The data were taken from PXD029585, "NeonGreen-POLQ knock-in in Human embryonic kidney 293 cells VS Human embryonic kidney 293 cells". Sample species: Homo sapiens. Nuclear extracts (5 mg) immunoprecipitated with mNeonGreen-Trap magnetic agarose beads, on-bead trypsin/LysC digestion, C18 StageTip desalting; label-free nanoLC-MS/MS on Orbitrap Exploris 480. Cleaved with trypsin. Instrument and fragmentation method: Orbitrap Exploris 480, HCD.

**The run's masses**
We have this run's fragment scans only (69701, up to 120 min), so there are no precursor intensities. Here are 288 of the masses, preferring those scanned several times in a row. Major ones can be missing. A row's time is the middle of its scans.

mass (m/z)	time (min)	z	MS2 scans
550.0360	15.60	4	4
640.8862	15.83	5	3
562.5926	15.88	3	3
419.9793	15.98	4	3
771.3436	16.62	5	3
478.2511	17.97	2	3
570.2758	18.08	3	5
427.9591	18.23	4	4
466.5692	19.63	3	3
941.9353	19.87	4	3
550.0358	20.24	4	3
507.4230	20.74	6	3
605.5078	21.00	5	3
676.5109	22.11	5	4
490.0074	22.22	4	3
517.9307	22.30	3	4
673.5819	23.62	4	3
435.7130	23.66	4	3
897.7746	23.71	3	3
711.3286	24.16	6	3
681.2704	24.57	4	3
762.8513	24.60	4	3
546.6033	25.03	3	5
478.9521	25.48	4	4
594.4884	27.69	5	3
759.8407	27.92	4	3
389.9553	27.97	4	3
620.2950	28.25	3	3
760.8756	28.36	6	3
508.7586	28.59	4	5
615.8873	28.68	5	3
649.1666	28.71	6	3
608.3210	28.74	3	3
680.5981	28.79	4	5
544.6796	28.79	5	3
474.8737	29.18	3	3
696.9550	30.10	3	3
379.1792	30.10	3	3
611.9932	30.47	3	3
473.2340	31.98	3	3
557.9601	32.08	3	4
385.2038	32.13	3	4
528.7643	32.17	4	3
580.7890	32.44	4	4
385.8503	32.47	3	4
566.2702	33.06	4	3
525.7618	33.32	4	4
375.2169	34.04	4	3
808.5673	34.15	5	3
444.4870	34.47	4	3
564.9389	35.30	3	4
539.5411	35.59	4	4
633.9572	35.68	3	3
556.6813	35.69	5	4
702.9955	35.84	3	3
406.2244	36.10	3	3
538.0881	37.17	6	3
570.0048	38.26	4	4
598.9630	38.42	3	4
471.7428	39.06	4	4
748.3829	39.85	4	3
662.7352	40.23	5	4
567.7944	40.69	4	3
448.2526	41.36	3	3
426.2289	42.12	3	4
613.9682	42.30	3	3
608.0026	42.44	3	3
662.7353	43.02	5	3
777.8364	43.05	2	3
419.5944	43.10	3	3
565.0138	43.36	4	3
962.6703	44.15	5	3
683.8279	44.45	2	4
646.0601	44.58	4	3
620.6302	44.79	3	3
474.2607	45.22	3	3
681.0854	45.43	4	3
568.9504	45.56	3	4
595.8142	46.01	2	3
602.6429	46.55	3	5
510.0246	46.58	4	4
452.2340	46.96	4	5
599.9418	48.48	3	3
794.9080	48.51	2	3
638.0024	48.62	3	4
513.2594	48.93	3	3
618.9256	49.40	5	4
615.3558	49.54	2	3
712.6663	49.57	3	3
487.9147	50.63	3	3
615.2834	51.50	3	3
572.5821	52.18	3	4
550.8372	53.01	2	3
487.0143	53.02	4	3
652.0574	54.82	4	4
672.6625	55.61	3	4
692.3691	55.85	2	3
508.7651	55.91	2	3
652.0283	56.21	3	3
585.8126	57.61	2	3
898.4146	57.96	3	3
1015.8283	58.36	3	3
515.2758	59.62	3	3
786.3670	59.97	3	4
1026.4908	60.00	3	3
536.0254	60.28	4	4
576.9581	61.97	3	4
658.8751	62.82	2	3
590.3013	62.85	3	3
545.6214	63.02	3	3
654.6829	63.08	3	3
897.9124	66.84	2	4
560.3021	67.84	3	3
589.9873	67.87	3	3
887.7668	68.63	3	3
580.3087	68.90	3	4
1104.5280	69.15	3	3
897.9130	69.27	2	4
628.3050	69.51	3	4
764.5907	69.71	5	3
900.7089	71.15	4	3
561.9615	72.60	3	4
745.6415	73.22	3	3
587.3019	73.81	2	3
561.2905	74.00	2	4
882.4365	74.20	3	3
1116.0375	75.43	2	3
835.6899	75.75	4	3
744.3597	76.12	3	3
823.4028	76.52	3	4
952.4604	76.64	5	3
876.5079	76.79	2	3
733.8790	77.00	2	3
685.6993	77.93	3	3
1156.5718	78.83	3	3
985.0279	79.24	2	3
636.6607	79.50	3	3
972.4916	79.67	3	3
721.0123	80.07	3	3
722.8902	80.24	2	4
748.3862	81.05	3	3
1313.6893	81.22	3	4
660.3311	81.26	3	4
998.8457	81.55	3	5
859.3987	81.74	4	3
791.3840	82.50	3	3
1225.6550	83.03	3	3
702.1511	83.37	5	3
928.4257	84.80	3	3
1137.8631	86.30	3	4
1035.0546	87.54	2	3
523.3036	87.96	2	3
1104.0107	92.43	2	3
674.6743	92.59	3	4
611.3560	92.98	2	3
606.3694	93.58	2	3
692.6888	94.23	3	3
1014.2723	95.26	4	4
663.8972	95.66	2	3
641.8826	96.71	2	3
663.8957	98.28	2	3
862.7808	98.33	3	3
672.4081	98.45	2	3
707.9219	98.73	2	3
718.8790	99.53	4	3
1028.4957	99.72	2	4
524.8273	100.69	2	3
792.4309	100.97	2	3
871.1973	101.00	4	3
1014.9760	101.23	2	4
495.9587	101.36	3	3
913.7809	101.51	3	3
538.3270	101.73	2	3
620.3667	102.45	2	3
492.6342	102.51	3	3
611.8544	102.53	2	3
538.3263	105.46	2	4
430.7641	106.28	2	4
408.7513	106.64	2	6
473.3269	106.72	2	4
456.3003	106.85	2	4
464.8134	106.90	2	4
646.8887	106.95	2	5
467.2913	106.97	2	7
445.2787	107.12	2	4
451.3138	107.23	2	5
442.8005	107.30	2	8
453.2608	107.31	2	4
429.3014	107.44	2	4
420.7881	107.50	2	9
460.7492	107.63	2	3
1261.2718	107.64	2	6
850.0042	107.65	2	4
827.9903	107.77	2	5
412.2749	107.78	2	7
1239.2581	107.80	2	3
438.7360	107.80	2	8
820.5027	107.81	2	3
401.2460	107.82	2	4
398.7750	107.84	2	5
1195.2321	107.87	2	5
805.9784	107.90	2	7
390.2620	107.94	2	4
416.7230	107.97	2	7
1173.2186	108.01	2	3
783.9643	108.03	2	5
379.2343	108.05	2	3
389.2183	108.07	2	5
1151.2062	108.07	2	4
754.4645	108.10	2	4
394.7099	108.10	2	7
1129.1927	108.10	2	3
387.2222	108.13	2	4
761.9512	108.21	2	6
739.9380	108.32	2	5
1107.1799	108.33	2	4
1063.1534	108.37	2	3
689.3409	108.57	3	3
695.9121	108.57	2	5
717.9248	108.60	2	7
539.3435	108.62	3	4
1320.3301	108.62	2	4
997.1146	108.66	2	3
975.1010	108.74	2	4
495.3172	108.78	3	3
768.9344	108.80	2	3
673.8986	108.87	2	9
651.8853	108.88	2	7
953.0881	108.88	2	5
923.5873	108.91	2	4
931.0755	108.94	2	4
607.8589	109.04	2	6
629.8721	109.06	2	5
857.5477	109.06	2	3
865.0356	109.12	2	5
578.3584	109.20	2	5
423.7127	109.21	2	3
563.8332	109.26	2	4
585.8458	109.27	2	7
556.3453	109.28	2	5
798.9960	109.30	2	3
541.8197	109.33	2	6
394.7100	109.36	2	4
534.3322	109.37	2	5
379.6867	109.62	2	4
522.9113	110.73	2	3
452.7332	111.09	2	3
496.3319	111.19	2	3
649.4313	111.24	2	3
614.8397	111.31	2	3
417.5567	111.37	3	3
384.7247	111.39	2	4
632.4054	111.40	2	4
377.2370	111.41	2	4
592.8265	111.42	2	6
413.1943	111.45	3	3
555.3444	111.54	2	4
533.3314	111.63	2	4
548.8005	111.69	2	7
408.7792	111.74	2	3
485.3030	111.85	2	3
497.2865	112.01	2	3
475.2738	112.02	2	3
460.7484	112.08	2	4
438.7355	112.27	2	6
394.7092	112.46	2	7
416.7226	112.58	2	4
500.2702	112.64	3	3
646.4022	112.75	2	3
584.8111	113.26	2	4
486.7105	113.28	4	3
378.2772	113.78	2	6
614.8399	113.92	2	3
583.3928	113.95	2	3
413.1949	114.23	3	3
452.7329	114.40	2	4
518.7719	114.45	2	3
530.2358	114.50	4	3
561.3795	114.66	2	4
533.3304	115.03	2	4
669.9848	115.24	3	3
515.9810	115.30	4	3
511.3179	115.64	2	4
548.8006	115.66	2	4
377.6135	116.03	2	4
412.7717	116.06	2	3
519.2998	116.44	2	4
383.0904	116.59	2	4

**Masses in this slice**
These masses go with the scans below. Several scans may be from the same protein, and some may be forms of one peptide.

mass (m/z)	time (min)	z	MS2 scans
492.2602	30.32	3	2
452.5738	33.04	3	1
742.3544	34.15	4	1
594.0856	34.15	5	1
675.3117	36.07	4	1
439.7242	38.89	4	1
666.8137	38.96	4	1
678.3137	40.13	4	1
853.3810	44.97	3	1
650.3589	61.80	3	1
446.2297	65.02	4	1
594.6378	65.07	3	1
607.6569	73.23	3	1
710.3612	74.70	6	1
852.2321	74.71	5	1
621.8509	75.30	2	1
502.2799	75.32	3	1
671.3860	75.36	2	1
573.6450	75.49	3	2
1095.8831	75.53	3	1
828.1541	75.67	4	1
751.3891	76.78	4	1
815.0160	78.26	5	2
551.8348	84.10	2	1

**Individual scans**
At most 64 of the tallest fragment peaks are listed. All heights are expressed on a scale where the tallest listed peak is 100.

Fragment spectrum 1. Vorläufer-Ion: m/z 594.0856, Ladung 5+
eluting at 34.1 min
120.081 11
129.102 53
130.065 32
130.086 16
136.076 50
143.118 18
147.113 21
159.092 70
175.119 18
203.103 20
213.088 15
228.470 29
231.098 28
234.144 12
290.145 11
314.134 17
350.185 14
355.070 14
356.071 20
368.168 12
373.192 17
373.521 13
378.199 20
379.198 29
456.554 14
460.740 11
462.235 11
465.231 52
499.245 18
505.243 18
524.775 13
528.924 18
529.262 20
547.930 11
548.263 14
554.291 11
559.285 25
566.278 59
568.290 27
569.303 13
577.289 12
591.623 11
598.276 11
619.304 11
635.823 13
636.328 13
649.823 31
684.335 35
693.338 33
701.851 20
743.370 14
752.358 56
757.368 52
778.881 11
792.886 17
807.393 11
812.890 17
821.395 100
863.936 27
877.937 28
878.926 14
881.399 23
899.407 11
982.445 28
Assigned peaks:
ion	m/z
y1-H2O	129.10
y1-NH3	130.09
imm. Y	136.08
y1	147.11
imm. W	159.09
int TE-CO	203.10
int TE-H2O	213.09
int TE	231.10
y2	234.14
b8^3	350.19
y7-NH3^2	368.17
y4	378.20
b9^3	379.20
b7^2	460.74
y5	465.23
b12^3	505.24
b8^2	524.78
b13^3	528.92
b13^3 iso1	529.26
b14^3	547.93
y6-H2O	548.26
b9-H2O^2	559.29
y6	566.28
b9^2	568.29
b16^3	619.30
b10^2	649.82
b11-H2O^2	684.34
b11^2	693.34
y7	752.36
b12^2	757.37
b13^2	792.89
b14-NH3^2	812.89
b14^2	821.40
b15^2	877.94
y8	881.40
y9	982.45
Assignment: QRRVEHNQSYSQAGITETEWTSGSSK (prob. 99%)
Protein: Lamina-associated polypeptide 2, isoforms beta/gamma (TMPO, P42167)

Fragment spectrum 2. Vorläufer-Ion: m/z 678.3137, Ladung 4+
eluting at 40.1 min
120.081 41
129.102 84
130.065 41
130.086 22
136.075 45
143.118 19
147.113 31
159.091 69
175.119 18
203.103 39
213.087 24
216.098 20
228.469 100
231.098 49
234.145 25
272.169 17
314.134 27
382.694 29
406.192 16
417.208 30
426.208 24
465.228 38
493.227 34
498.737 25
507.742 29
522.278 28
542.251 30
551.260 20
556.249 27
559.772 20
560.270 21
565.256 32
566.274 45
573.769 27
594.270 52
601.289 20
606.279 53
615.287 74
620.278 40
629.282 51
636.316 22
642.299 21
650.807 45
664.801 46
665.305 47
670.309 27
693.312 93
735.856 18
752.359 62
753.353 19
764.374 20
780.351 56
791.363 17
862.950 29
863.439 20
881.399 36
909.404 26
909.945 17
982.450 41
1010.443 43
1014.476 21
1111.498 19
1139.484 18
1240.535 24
Assigned peaks:
ion	m/z
b2-NH3^2	120.08
y1-H2O	129.10
y1-NH3	130.09
imm. Y	136.08
y1	147.11
imm. W	159.09
int TE-CO	203.10
int TE-H2O	213.09
int QS	216.10
int TE	231.10
y2	234.15
b6^2	382.69
y4	406.19
b7-H2O^2	417.21
b7^2	426.21
y5	493.23
b8-H2O^2	498.74
b8^2	507.74
b4	522.28
b9-H2O^2	542.25
b9^2	551.26
y6	594.27
b16^3	601.29
b10-H2O^2	606.28
b10^2	615.29
b5	636.32
b11-NH3^2	642.30
b11^2	650.81
b12-H2O^2	670.31
b13^2	735.86
b6	764.37
y7	780.35
y8	909.40
y9	1010.44
b8	1014.48
y10	1139.48
y11	1240.54
Assignment: RVEHNQSYSQAGITETEWTSGS[+27.9949]SK (prob. 50%); alternatively RVEHNQSYS[+27.9949]QAGITETEWTSGSSK (prob. 15%); alternatively RVEHNQSYSQAGITET[+27.9949]EWTSGSSK (prob. 10%); alternatively RVEHNQSYSQAGITETEWTSGSS[+27.9949]K (prob. 5%)
Localization is not certain.
Protein: Lamina-associated polypeptide 2, isoforms beta/gamma (TMPO, P42167), if the peptide is right

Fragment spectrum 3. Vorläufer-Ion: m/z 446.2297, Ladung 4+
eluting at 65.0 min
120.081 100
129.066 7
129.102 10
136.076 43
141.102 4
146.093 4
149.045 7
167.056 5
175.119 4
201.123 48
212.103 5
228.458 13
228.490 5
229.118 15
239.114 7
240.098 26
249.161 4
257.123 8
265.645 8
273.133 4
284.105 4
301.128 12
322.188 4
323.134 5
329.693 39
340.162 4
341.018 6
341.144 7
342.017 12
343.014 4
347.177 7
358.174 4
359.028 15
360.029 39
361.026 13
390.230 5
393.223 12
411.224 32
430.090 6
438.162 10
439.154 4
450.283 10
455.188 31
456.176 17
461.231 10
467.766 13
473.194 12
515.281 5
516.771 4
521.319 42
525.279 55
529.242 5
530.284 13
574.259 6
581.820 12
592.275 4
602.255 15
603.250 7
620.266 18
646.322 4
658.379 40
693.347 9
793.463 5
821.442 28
Assigned peaks:
ion	m/z
imm. F	120.08
y1-H2O	129.10
imm. Y	136.08
int LD-CO	201.12
int LD	229.12
b2-H2O	239.11
b2-NH3	240.10
b2	257.12
int YH-CO	273.13
int YH	301.13
y5^2	329.69
b3-H2O	340.16
b3-NH3	341.14
b3	358.17
y6^2	411.22
y3	450.28
b4-H2O	455.19
b4-NH3	456.18
y7^2	467.77
b4	473.19
y8-NH3^2	516.77
y4	521.32
y8^2	525.28
int DIYH	529.24
y9^2	581.82
a5	592.28
b5-H2O	602.26
b5	620.27
y5	658.38
y6	821.44
Assignment: QQTDFLDIYHAFRK (prob. 99%)
Protein: LETM1 domain-containing protein 1 (LETMD1, Q6P1Q0)

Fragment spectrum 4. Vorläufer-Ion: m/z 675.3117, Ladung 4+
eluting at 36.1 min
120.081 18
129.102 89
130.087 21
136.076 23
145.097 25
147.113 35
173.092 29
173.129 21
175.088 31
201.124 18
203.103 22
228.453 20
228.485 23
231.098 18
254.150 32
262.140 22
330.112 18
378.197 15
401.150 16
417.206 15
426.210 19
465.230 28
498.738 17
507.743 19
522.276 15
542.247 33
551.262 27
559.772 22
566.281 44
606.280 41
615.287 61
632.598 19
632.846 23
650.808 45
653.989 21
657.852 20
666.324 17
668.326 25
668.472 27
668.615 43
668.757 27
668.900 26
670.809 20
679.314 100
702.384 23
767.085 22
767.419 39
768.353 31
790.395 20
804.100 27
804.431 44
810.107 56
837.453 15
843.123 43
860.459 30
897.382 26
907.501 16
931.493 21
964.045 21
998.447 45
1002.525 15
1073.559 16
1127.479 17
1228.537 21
Against scan 1, the neutral mass is about 268.17 Da lighter. Recurring here: scan 1's y1, y4, y5 and y6.
Assigned peaks:
ion	m/z
b2-NH3^2	120.08
y1-H2O	129.10
y1-NH3	130.09
imm. Y	136.08
y1	147.11
int TE-CO	203.10
int TE	231.10
y4	378.20
b7-H2O^2	417.21
b7^2	426.21
y5	465.23
b8-H2O^2	498.74
b8^2	507.74
b4	522.28
b9-H2O^2	542.25
b9^2	551.26
y6	566.28
b10-H2O^2	606.28
b10^2	615.29
b11^2	650.81
precursor-H2O^4	670.81
b12^2	679.31
y7	768.35
y8	897.38
y9	998.45
y10	1127.48
y11	1228.54
Assignment: RVEHNQSYSQAGITETEW[+15.9949]TSGSSK (prob. 90%)
Protein: Lamina-associated polypeptide 2, isoforms beta/gamma (TMPO, P42167)

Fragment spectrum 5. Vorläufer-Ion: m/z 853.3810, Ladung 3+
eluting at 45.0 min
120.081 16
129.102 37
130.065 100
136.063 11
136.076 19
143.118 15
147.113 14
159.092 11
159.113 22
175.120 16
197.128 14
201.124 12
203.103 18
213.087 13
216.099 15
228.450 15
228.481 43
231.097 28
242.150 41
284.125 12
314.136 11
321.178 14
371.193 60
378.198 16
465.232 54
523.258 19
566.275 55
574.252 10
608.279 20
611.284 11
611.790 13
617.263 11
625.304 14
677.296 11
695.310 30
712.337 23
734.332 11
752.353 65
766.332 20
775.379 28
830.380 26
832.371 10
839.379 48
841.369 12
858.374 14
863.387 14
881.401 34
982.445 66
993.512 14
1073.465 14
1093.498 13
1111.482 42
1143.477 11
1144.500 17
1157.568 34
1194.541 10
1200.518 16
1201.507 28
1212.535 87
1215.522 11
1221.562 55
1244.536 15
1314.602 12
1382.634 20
Assigned peaks: none made
Assignment: none found

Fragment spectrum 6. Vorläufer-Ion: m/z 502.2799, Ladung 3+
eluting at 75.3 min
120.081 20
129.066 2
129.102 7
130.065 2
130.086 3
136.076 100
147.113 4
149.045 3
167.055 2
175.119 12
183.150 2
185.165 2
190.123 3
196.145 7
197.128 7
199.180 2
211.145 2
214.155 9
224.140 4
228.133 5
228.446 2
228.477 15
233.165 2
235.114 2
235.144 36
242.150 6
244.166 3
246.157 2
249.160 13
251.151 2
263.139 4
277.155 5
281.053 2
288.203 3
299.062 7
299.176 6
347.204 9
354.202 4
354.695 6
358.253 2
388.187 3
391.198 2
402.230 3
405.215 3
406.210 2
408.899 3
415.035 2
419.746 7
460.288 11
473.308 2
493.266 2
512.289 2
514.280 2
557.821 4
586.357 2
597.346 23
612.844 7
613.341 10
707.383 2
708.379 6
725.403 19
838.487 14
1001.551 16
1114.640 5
Assigned peaks:
ion	m/z
imm. Y	136.08
y1	175.12
int QL-CO	214.16
int VQ	228.13
a2	235.14
int QL	242.15
y2	246.16
int LY-CO	249.16
int HL	251.15
b2	263.14
int LY	277.16
y5^2	299.18
y3	347.20
y6-H2O^2	354.20
y6-NH3^2	354.70
b3	391.20
int QLY	405.22
y7^2	419.75
y4	460.29
y9^2	557.82
y5	597.35
y10-H2O^2	612.84
y10-NH3^2	613.34
y6-NH3	708.38
y6	725.40
y7	838.49
y8	1001.55
y9	1114.64
Assignment: YVQLYLQHLTAR (prob. 99%)
Protein: Lamina-associated polypeptide 2, isoforms beta/gamma (TMPO, P42167)

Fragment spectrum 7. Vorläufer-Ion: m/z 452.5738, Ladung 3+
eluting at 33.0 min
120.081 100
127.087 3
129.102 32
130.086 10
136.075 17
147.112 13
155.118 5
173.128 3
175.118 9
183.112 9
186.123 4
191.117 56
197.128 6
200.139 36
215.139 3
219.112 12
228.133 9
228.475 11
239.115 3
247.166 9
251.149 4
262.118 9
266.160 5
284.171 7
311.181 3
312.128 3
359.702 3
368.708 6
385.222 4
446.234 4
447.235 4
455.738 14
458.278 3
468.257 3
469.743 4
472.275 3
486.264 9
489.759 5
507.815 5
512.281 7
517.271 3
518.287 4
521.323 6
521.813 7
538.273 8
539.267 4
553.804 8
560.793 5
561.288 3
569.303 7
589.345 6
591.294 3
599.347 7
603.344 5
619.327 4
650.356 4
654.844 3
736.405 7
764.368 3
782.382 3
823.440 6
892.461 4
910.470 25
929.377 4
Assigned peaks:
ion	m/z
imm. F	120.08
y1-H2O	129.10
y1-NH3	130.09
y1	147.11
a2	191.12
int LT-H2O	197.13
int NI-CO	200.14
int LT	215.14
b2	219.11
int NI	228.13
int TH	239.12
int HL	251.15
int FN	262.12
y2-H2O	266.16
y2	284.17
int SSH	312.13
y6-H2O^2	359.70
y6^2	368.71
y3	385.22
b4	446.23
y8^2	455.74
y4-H2O	468.26
y4	486.26
y9^2	512.28
y10-NH3^2	560.79
y10^2	569.30
y5	599.35
y6	736.41
y7	823.44
y8-H2O	892.46
y8	910.47
Assignment: AFNISSHLTTHK (prob. 50%); alternatively AFNLSSHLTTHK (prob. 50%)
The sequence fits with Ile and with Leu.
Protein: Zinc finger protein 724 (ZNF724, A8MTY0)

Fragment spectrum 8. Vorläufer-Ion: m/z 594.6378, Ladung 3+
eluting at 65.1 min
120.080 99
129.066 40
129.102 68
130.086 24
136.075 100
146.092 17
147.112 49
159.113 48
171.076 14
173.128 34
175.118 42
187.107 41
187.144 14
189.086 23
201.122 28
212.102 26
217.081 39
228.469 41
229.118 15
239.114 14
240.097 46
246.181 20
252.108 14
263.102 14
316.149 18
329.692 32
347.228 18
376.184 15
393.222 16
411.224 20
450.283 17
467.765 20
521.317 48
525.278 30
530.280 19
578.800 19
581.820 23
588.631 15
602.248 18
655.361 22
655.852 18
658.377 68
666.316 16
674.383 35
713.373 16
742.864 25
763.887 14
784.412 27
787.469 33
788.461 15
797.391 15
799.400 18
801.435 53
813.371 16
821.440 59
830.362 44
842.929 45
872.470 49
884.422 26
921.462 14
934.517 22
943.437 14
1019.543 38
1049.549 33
Same neutral mass as scan 3, in a different charge state and at about the same time. Shared peaks include scan 3's y4, y5, y5^2, y6, y6^2, y7^2, y8^2 and y9^2.
Assigned peaks:
ion	m/z
imm. F	120.08
y1-H2O	129.10
y1-NH3	130.09
imm. Y	136.08
y1	147.11
int TD-CO	189.09
int LD-CO	201.12
int TD	217.08
int LD	229.12
b2-H2O	239.11
b2-NH3	240.10
int DF	263.10
y5^2	329.69
int DFL	376.18
y6^2	411.22
y3	450.28
y7^2	467.77
y4	521.32
y8^2	525.28
y9^2	581.82
precursor-H2O^3	588.63
y10^2	655.36
y5	658.38
y6	821.44
b7-H2O	830.36
y7	934.52
y8	1049.55
Assignment: QQTDFLDIYHAFRK (prob. 99%)
Protein: LETM1 domain-containing protein 1 (LETMD1, Q6P1Q0)

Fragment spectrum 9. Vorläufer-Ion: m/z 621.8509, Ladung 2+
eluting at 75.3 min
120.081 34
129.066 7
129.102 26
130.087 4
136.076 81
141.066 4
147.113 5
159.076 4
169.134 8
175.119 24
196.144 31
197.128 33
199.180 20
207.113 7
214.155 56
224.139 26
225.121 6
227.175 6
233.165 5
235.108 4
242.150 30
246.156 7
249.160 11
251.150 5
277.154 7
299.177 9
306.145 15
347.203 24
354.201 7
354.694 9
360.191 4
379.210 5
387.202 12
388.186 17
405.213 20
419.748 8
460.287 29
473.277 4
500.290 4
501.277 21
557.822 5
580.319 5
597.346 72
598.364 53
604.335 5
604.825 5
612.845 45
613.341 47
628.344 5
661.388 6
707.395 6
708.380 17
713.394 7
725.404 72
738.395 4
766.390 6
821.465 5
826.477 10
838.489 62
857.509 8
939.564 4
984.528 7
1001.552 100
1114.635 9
Relative to scan 6, this peptide measures about 262.13 Da lighter. Shared peaks include scan 6's y5, y5^2, y6, y7, y7^2, y8, y9 and y9^2.
Assigned peaks:
ion	m/z
imm. Y	136.08
y1	175.12
a2	214.16
b2-H2O	224.14
b2-NH3	225.12
b2	242.15
y2	246.16
int LY-CO	249.16
int HL	251.15
int LY	277.15
y5^2	299.18
y3	347.20
y6-H2O^2	354.20
y6-NH3^2	354.69
int LQH	379.21
b3-H2O	387.20
b3-NH3	388.19
b3	405.21
y7^2	419.75
y4	460.29
b4-H2O	500.29
y8^2	501.28
y9^2	557.82
y5-NH3	580.32
y5	597.35
precursor-H2O^2	612.85
precursor-NH3^2	613.34
b5-H2O	628.34
y6-H2O	707.40
y6-NH3	708.38
y6	725.40
b6-NH3	766.39
y7-NH3	821.47
y7	838.49
y8-NH3	984.53
y8	1001.55
y9	1114.64
Assignment: QLYLQHLTAR (prob. 99%)
Protein: Lamina-associated polypeptide 2, isoforms beta/gamma (TMPO, P42167)

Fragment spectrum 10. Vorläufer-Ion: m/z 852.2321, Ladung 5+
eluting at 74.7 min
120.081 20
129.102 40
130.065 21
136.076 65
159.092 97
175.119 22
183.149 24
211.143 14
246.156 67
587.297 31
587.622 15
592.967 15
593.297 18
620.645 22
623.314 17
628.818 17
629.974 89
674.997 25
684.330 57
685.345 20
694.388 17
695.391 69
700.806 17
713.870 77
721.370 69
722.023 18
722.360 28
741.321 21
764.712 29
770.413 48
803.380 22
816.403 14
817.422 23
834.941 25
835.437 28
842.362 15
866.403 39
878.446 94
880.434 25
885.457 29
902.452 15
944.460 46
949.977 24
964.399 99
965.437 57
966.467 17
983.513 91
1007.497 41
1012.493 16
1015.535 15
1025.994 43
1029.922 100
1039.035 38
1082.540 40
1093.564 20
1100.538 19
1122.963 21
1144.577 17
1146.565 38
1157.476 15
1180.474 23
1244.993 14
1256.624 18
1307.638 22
Assigned peaks:
ion	m/z
imm. F	120.08
imm. Y	136.08
y1	175.12
b15^3	629.97
b16^3	684.33
b17^3	722.02
b17^3 iso1	722.36
b18^3	764.71
y7	803.38
b13^2	816.40
b7	817.42
y15^2	878.45
b14^2	880.43
y8	902.45
b15^2	944.46
y17^2	983.51
y9	1015.54
b16^2	1025.99
y18-NH3^2	1039.04
b17^2	1082.54
y10	1144.58
b18^2	1146.57
y11	1307.64
Assignment: LRVDFADTEHRYQQQYLQPLPLTHYELVTDAFGHR (prob. 90%)
Protein: RNA-binding protein 15 (RBM15, Q96T37)
Probable co-eluting peptide: SSTHGEAAAETDSRPADEDMWDETELGLYKVNEYVDAR (5+), giving y2 246.16, y5 623.31, b8 741.32, y7 866.40, y9 1093.56, b12 1157.48, y10 1256.62

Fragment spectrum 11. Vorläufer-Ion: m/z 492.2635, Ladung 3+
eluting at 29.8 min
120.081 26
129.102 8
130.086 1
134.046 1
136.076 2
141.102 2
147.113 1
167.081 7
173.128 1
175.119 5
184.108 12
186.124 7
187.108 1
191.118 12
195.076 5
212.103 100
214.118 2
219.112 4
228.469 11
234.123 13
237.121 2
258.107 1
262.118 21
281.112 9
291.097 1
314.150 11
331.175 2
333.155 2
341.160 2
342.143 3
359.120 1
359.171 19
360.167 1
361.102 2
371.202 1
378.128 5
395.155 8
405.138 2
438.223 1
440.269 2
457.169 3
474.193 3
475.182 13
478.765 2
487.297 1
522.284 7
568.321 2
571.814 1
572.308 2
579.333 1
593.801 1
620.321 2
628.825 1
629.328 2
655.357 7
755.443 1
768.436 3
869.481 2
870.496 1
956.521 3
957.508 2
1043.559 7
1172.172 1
Assigned peaks:
ion	m/z
imm. F	120.08
y1	175.12
a2	191.12
b2	219.11
b3	333.16
y3	440.27
y8^2	478.77
y9^2	522.28
y4	568.32
y10^2	571.81
y11-NH3^2	620.32
y11^2	628.83
y5	655.36
y6	768.44
y7	869.48
y8	956.52
y9	1043.56
Assignment: AFNVSSTLSQHKR (prob. 99%)
Protein: Zinc finger protein 724 (ZNF724, A8MTY0)

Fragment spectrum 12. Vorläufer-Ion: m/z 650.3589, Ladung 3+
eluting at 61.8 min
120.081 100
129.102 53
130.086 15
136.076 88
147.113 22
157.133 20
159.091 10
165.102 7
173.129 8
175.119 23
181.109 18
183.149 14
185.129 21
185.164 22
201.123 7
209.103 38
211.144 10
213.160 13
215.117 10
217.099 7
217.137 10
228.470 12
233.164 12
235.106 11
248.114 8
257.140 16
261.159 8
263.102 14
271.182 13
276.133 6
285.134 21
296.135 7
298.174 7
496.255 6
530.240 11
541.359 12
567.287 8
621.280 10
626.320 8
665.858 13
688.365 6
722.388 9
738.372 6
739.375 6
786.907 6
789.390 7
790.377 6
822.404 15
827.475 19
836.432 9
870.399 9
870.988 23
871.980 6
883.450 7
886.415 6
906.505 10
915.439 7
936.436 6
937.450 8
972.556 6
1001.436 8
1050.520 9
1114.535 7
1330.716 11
Assigned peaks:
ion	m/z
imm. F	120.08
y1	175.12
a2	181.11
b2	209.10
y4^2	271.18
b3	296.14
int SPI	298.17
y4	541.36
y11^2	665.86
y14^2	827.48
y15^2	870.99
y16^2	906.51
y11	1330.72
Assignment: HASPILPITEFSDIPRR (prob. 90%)
Protein: Lamina-associated polypeptide 2, isoforms beta/gamma (TMPO, P42167)

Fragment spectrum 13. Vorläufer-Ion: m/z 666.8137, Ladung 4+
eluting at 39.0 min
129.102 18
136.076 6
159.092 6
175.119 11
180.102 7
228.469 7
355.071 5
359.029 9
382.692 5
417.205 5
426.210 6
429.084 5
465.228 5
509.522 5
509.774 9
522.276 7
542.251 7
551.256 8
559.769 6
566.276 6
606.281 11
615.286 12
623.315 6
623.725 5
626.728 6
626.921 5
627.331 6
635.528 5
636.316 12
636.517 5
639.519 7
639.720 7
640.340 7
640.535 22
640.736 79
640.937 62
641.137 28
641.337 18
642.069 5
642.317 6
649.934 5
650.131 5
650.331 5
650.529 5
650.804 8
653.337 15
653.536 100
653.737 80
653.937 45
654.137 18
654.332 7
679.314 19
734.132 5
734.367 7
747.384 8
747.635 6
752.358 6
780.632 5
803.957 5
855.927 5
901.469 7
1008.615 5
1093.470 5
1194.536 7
Assigned peaks:
ion	m/z
y1-H2O	129.10
imm. Y	136.08
imm. W	159.09
b6^2	382.69
b7-H2O^2	417.21
b7^2	426.21
y5	465.23
b4	522.28
b9-H2O^2	542.25
b9^2	551.26
y6	566.28
b10-H2O^2	606.28
b10^2	615.29
b5	636.32
b11^2	650.80
b12^2	679.31
y7	752.36
y10	1093.47
y11	1194.54
Assignment: RVEHNQSYSQAGITET[-18.0106]EWTSGSSK (prob. 30%); alternatively RVEHNQSYSQAGIT[-18.0106]ETEWTSGSSK (prob. 25%); alternatively RVEHNQSYSQAGITETE[-18.0106]WTSGSSK (prob. 20%); alternatively RVEHNQSYSQAGITE[-18.0106]TEWTSGSSK (prob. 20%)
Localization is not certain.
Protein: Lamina-associated polypeptide 2, isoforms beta/gamma (TMPO, P42167)

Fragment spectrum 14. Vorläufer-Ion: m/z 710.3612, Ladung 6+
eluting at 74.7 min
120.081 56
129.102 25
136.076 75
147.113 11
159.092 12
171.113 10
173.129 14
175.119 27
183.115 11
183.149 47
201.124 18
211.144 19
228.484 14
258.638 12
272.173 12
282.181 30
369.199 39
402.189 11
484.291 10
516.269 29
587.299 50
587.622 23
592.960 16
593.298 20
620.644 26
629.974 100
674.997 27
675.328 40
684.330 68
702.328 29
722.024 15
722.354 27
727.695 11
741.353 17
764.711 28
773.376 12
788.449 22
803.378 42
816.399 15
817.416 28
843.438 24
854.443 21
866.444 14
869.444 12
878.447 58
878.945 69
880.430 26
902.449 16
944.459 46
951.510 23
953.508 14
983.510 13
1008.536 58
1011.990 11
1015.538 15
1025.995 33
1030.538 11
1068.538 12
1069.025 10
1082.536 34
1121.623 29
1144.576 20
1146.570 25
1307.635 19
Same neutral mass as scan 10, at another charge and at about the same time. The peaks in common include scan 10's y1, y7, y8, y9, y10, y11, y15^2 and y17^2.
Assigned peaks:
ion	m/z
imm. F	120.08
imm. Y	136.08
y1	175.12
int PL-CO	183.15
int PL	211.14
y4^2	258.64
y3	369.20
y7^2	402.19
b4	484.29
y4	516.27
y5	587.30
b15^3	629.97
b16^3	684.33
y6	702.33
b17^3	722.02
b17^3 iso1	722.35
int PLTHYE	741.35
b18^3	764.71
y13^2	773.38
y7	803.38
b13^2	816.40
b7	817.42
y15-H2O^2	869.44
y15^2	878.45
y15^2 iso1	878.95
b14^2	880.43
y8	902.45
b15^2	944.46
y17^2	983.51
y9	1015.54
b16^2	1026.00
b17^2	1082.54
y10	1144.58
b18^2	1146.57
y11	1307.64
Assignment: LRVDFADTEHRYQQQYLQPLPLTHYELVTDAFGHR (prob. 99%)
Protein: RNA-binding protein 15 (RBM15, Q96T37)
Probable co-eluting peptide: VTVLGYGLLTADAK (2+), giving y1 147.11, b2 201.12, y8 788.45, y9 951.51, y10 1008.54, y11 1121.62

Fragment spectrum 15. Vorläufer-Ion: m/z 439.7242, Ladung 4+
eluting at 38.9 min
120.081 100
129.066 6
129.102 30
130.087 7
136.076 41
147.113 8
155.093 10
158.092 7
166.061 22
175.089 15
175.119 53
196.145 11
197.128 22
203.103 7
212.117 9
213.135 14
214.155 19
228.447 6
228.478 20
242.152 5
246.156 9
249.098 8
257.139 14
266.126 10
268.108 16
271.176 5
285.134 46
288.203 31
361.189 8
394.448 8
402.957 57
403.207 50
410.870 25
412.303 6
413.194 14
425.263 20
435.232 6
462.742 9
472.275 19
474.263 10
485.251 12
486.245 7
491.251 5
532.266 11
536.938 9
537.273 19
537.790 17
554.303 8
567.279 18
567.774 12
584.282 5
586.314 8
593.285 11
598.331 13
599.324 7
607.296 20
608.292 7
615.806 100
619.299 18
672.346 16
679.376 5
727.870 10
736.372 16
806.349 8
Assigned peaks:
ion	m/z
imm. F	120.08
imm. Y	136.08
y1-NH3	158.09
y1	175.12
y3^2	213.14
a2	257.14
int HQ	266.13
y2-NH3	271.18
b2	285.13
y2	288.20
y12^4	402.96
y12^4 iso1	403.21
y9^3	410.87
b3	413.19
y3	425.26
b7-H2O^2	462.74
y11^3	491.25
y12^3	536.94
y4-NH3	537.27
y4	554.30
y8^2	567.28
b9-NH3^2	593.29
y9-NH3^2	607.30
y9^2	615.81
y10^2	672.35
y11-NH3^2	727.87
y11^2	736.37
int PYREME	806.35
Assignment: FHQLPYREMEHLR (prob. 99%)
Protein: LETM1 domain-containing protein 1 (LETMD1, Q6P1Q0)

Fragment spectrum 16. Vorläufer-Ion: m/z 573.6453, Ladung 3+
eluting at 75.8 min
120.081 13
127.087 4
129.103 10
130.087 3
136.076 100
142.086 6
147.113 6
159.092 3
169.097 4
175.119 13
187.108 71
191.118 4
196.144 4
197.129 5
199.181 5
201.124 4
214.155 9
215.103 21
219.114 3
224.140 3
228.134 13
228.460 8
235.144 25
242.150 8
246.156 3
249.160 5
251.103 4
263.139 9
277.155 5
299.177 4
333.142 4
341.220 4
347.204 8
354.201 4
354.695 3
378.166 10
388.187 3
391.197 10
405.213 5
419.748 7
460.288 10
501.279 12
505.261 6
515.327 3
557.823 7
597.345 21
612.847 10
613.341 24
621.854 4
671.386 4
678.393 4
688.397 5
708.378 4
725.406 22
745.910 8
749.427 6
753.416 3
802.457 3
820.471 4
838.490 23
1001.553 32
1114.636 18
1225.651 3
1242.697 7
Compared with scan 6, the neutral mass is about 214.10 Da heavier. Recurring here: that scan's y5, y5^2, y6, y7, y7^2, y8, y9 and y9^2.
Assigned peaks:
ion	m/z
imm. Y	136.08
y1	175.12
a2	187.11
int QL-CO	214.16
b2	215.10
int VQ	228.13
int VY-CO	235.14
int QL	242.15
y2	246.16
int LY-CO	249.16
int VY	263.14
int LY	277.16
y5^2	299.18
int VQL	341.22
y3	347.20
y6-H2O^2	354.20
y6-NH3^2	354.70
b3	378.17
int YVQ	391.20
int QLY	405.21
y7^2	419.75
y4	460.29
y8^2	501.28
y9^2	557.82
y5	597.35
y10-H2O^2	612.85
y10-NH3^2	613.34
y10^2	621.85
y11^2	671.39
y6-NH3	708.38
y6	725.41
y13^2	802.46
y7	838.49
y8	1001.55
y9	1114.64
y10	1242.70
Assignment: DVYVQLYLQHLTAR (prob. 99%)
Protein: Lamina-associated polypeptide 2, isoforms beta/gamma (TMPO, P42167)

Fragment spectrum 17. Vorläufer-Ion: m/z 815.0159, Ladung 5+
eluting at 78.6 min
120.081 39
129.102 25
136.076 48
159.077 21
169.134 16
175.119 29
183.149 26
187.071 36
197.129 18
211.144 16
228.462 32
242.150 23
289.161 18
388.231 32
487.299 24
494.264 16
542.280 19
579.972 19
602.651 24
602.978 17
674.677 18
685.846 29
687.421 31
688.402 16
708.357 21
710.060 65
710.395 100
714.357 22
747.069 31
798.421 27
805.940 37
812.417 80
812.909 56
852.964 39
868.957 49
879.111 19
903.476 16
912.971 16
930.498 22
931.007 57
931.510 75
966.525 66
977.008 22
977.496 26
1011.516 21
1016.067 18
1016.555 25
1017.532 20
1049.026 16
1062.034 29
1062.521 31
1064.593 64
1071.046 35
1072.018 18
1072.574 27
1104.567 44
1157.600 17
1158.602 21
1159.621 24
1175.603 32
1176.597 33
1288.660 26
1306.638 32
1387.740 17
Assigned peaks:
ion	m/z
b2-NH3^2	120.08
y1	175.12
y2	289.16
y3	388.23
y4	487.30
b11^2	685.85
y6	687.42
b12^2	714.36
b14^2	812.42
b15^2	868.96
b16-H2O^2	903.48
y8	930.50
b17^2	977.01
b18-H2O^2	1011.52
y9	1017.53
b19-H2O^2	1062.03
b19-NH3^2	1062.52
b19^2	1071.05
y10	1104.57
y11-H2O	1157.60
y11-H2O iso1	1158.60
y11	1175.60
y11 iso1	1176.60
y12	1306.64
Assignment: RVETSEHFRIDGPVISESTPIAETIMASSNESLVVNR (prob. 90%)
Protein: Lamina-associated polypeptide 2, isoforms beta/gamma (TMPO, P42167)

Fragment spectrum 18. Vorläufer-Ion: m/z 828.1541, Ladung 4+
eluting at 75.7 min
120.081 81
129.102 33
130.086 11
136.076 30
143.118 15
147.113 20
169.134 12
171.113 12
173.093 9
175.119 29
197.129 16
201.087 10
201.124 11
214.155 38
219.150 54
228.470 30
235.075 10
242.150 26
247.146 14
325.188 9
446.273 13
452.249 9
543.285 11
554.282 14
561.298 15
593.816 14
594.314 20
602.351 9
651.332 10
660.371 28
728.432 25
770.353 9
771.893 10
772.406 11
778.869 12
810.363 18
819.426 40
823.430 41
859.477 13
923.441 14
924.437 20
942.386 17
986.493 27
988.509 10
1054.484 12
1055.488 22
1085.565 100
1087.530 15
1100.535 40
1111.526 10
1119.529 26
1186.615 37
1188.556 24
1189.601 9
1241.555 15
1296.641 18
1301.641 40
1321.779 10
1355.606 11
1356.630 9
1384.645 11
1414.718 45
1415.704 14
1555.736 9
Assigned peaks:
ion	m/z
y1-H2O	129.10
y1-NH3	130.09
y1	147.11
b3^2	173.09
y10^2	593.82
y5	602.35
b13-NH3^2	770.35
b13^2	778.87
b19^2	1119.53
y10	1186.62
b21^2	1241.56
y23^2	1356.63
Assignment: TDKPRQEDKDDLDVTELTNEDLLDQLVK with an aluminium ion in place of three protons (+23.958 Da) (unlocalised) (prob. 40%)
Protein: Lamina-associated polypeptide 2, isoforms beta/gamma (TMPO, P42167), if the peptide is right

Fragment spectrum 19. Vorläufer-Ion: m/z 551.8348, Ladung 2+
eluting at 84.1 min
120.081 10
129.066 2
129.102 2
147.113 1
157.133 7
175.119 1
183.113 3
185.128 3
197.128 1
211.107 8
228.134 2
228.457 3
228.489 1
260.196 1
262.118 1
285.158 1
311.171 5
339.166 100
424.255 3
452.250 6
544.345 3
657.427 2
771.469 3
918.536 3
Assigned peaks:
ion	m/z
imm. F	120.08
y1-H2O	129.10
y1	147.11
a2	157.13
b2	185.13
y2	260.20
y5	544.35
y6	657.43
y7	771.47
y8	918.54
Assignment: ALFNLGNLLK (prob. 99%)
Protein: Protein O-mannosyl-transferase TMTC1 (TMTC1, Q8IUR5)

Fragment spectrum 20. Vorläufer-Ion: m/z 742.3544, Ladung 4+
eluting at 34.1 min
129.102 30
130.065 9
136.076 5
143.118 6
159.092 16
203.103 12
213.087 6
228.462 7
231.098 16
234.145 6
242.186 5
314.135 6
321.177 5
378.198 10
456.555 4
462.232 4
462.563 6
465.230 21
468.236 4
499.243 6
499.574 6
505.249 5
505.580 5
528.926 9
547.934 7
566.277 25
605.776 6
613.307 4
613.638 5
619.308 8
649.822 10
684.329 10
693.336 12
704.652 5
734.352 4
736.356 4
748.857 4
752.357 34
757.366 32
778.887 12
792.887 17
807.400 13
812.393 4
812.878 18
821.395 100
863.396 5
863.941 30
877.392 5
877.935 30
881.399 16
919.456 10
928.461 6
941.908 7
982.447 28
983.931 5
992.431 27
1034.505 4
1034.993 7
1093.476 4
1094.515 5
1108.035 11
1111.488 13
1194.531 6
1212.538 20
Same neutral mass as scan 1, in a different charge state and at about the same time. Shared peaks include that scan's b16^3, y2, y4, y5, y6, y7, y8 and y9.
Assigned peaks:
ion	m/z
y1-H2O	129.10
imm. Y	136.08
imm. W	159.09
int TE-CO	203.10
int TE-H2O	213.09
int TE	231.10
y2	234.15
y3	321.18
y4	378.20
b11^3	462.56
y5	465.23
b12^3	505.25
b12^3 iso1	505.58
b13^3	528.93
b14^3	547.93
y6	566.28
b16^3	619.31
b10^2	649.82
b11-H2O^2	684.33
b11^2	693.34
y7-H2O	734.35
b12-NH3^2	748.86
y7	752.36
b12^2	757.37
b13^2	792.89
b14-H2O^2	812.39
b14-NH3^2	812.88
b14^2	821.40
y8-H2O	863.40
b15^2	877.94
y8	881.40
b16-H2O^2	919.46
b16^2	928.46
y9	982.45
b18-H2O^2	1034.51
b18-NH3^2	1034.99
y10-H2O	1093.48
b19^2	1108.04
y10	1111.49
y11-H2O	1194.53
y11	1212.54
Assignment: QRRVEHNQSYSQAGITETEWTSGSSK (prob. 98%)
Protein: Lamina-associated polypeptide 2, isoforms beta/gamma (TMPO, P42167)

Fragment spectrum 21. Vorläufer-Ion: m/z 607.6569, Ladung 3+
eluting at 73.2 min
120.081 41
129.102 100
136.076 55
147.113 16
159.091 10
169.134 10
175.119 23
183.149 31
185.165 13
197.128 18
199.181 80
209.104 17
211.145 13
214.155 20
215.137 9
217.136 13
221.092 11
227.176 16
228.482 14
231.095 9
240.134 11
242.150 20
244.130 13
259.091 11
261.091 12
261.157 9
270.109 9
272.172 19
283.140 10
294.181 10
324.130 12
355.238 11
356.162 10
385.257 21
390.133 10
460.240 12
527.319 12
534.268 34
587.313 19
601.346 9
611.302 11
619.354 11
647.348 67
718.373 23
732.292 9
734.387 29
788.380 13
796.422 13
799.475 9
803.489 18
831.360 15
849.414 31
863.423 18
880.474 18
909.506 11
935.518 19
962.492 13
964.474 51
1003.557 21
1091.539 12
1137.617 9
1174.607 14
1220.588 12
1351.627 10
Assigned peaks:
ion	m/z
imm. F	120.08
y1	175.12
b2	209.10
y2	272.17
b3	324.13
y3	385.26
b5	534.27
y5	587.31
a6	619.35
b6	647.35
y6	734.39
y7	863.42
y8	964.47
y10	1174.61
Assignment: HAS[+27.9949]PILPITEFSDIPR (prob. 90%)
Protein: Lamina-associated polypeptide 2, isoforms beta/gamma (TMPO, P42167)

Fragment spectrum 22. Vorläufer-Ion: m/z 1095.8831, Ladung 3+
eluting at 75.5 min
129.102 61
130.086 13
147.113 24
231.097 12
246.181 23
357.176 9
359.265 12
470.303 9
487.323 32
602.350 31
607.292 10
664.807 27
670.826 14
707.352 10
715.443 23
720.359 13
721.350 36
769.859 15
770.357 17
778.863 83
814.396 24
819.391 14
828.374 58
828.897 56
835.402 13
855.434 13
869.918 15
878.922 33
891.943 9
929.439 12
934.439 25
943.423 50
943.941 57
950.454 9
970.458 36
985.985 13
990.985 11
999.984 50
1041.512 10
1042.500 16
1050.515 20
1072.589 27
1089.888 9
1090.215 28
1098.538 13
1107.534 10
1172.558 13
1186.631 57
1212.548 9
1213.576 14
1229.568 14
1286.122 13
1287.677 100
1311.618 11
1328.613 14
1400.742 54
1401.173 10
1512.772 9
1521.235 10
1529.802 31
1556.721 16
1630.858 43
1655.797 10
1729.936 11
Assigned peaks:
ion	m/z
y1-H2O	129.10
y1-NH3	130.09
y1	147.11
int TE	231.10
y2	246.18
int LDQ	357.18
y3	359.27
y4-NH3	470.30
y4	487.32
y5	602.35
b10^2	607.29
b11^2	664.81
y6	715.44
b12^2	721.35
b13-H2O^2	769.86
b13-NH3^2	770.36
b13^2	778.86
b14-H2O^2	819.39
b7	855.43
b15-H2O^2	869.92
b15^2	878.92
b16-H2O^2	934.44
b8	970.46
b17-H2O^2	990.99
b17^2	999.98
b18-H2O^2	1041.51
b18^2	1050.52
y9	1072.59
precursor-H2O^3	1089.89
precursor-NH3^3	1090.22
b19^2	1107.53
y10	1186.63
b10	1213.58
b21^2	1229.57
y11	1287.68
b11	1328.61
y13-NH3	1512.77
y13	1529.80
b13	1556.72
y14	1630.86
b14	1655.80
y15	1729.94
Assignment: TDKPRQEDKDDLDVTELTNEDLLDQLVK (prob. 99%)
Protein: Lamina-associated polypeptide 2, isoforms beta/gamma (TMPO, P42167)

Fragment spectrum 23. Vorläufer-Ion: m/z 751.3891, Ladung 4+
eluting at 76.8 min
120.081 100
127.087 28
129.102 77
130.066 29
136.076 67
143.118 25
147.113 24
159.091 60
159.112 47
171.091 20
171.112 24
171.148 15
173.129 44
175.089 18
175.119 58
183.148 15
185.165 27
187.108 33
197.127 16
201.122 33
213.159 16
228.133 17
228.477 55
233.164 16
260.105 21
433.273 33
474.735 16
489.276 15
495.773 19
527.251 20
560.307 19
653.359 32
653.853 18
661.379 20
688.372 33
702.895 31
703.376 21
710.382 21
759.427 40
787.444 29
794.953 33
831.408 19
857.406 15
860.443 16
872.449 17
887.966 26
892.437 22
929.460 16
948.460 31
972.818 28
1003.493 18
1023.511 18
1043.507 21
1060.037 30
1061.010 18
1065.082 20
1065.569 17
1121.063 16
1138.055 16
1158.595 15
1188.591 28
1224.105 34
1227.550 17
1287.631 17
Assigned peaks:
ion	m/z
imm. F	120.08
imm. W	159.09
a2	173.13
y1	175.12
b2	201.12
y8^2	433.27
y12^2	653.36
y13^2	702.90
y14^2	759.43
y15^2	794.95
y20^2	1121.06
b11	1227.55
Assignment: SLQGEFVHDDVWAIVNNPDVRPGAPLR with an M+1 precursor (prob. 90%)
Protein: Protein O-mannosyl-transferase TMTC1 (TMTC1, Q8IUR5)

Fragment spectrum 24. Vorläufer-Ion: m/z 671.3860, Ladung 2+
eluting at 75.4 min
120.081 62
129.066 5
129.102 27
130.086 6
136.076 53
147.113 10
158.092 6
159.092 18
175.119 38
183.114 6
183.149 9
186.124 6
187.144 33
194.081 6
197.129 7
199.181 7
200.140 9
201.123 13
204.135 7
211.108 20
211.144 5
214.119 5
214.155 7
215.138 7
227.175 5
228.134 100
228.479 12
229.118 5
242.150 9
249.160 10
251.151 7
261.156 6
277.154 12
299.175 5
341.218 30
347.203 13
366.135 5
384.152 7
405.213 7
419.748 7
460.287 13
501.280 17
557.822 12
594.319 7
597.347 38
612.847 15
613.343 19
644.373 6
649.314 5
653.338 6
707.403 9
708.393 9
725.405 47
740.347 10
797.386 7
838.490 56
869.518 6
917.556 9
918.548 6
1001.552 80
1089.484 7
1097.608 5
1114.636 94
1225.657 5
Compared with scan 9, this peptide measures about 99.07 Da heavier. Shared peaks include that scan's y5^2, y6, y7, y7^2, y8, y8^2, y9 and y9^2. Moved by the same mass: that scan's b2 to 341.22 (b3 here).
Assigned peaks:
ion	m/z
imm. Y	136.08
y1-NH3	158.09
y1	175.12
int LT-CO	187.14
int LT-H2O	197.13
a2	200.14
b2-NH3	211.11
int QL-CO	214.16
int LT	215.14
b2	228.13
int QL	242.15
int LY-CO	249.16
int HL	251.15
int LY	277.15
y5^2	299.18
b3	341.22
y3	347.20
int QLY	405.21
y7^2	419.75
y4	460.29
y8^2	501.28
y9^2	557.82
y5	597.35
y10-H2O^2	612.85
y10-NH3^2	613.34
y6	725.41
y7	838.49
y8	1001.55
y9-NH3	1097.61
y9	1114.64
y10-NH3	1225.66
Assignment: VQLYLQHLTAR (prob. 99%)
Protein: Lamina-associated polypeptide 2, isoforms beta/gamma (TMPO, P42167)

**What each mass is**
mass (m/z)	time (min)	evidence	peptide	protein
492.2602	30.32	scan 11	AFNVSSTLSQHKR	ZNF724
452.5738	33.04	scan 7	AFNISSHLTTHK (I or L uncertain)	ZNF724
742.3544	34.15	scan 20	QRRVEHNQSYSQAGITETEWTSGSSK	TMPO
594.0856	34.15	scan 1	QRRVEHNQSYSQAGITETEWTSGSSK	TMPO
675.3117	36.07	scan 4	RVEHNQSYSQAGITETEW[+15.9949]TSGSSK	TMPO
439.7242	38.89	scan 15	FHQLPYREMEHLR	LETMD1
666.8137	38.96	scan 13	RVEHNQSYSQAGITET[-18.0106]EWTSGSSK (site uncertain)	TMPO
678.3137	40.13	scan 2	RVEHNQSYSQAGITETEWTSGS[+27.9949]SK (only a guess)	TMPO, if the peptide is right
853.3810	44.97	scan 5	unassigned	-
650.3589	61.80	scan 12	HASPILPITEFSDIPRR	TMPO
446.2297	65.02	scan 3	QQTDFLDIYHAFRK	LETMD1
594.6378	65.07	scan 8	QQTDFLDIYHAFRK	LETMD1
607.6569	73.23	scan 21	HAS[+27.9949]PILPITEFSDIPR	TMPO
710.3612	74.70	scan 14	LRVDFADTEHRYQQQYLQPLPLTHYELVTDAFGHR	RBM15
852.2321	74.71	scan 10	LRVDFADTEHRYQQQYLQPLPLTHYELVTDAFGHR	RBM15
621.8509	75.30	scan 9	QLYLQHLTAR	TMPO
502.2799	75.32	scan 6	YVQLYLQHLTAR	TMPO
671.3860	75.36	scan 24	VQLYLQHLTAR	TMPO
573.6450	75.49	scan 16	DVYVQLYLQHLTAR	TMPO
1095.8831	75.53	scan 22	TDKPRQEDKDDLDVTELTNEDLLDQLVK	TMPO
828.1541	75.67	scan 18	TDKPRQEDKDDLDVTELTNEDLLDQLVK plus an aluminium ion in place of three protons (+23.958 Da), site not determined (only a guess)	TMPO, if the peptide is right
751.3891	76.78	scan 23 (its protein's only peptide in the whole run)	SLQGEFVHDDVWAIVNNPDVRPGAPLR with an M+1 precursor	TMTC1 (rests on one peptide)
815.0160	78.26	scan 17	RVETSEHFRIDGPVISESTPIAETIMASSNESLVVNR	TMPO
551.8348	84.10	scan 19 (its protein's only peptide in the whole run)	ALFNLGNLLK	TMTC1 (rests on one peptide)

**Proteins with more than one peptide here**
- Scans 1, 4, 6, 9, 12, 13, 16, 17, 20, 21, 22 and 24: 10 peptides of Lamina-associated polypeptide 2, isoforms beta/gamma (TMPO, P42167). These scans cover residues 35-48, 99-126, 214-239, 261-297 and 304-320 of its 454 residues. Scans 2 and 18 may belong here too.
- Scans 3, 8 and 15: 2 peptides of LETM1 domain-containing protein 1 (LETMD1, Q6P1Q0). These scans cover residues 117-129 and 175-188 of its 360 residues.
- Scans 7 and 11: 2 peptides of Zinc finger protein 724 (ZNF724, A8MTY0). These scans cover residues 206-218 and 262-273 of its 619 residues.
- Scans 19 and 23: 2 peptides of Protein O-mannosyl-transferase TMTC1 (TMTC1, Q8IUR5). These scans cover residues 44-70 and 550-559 of its 882 residues.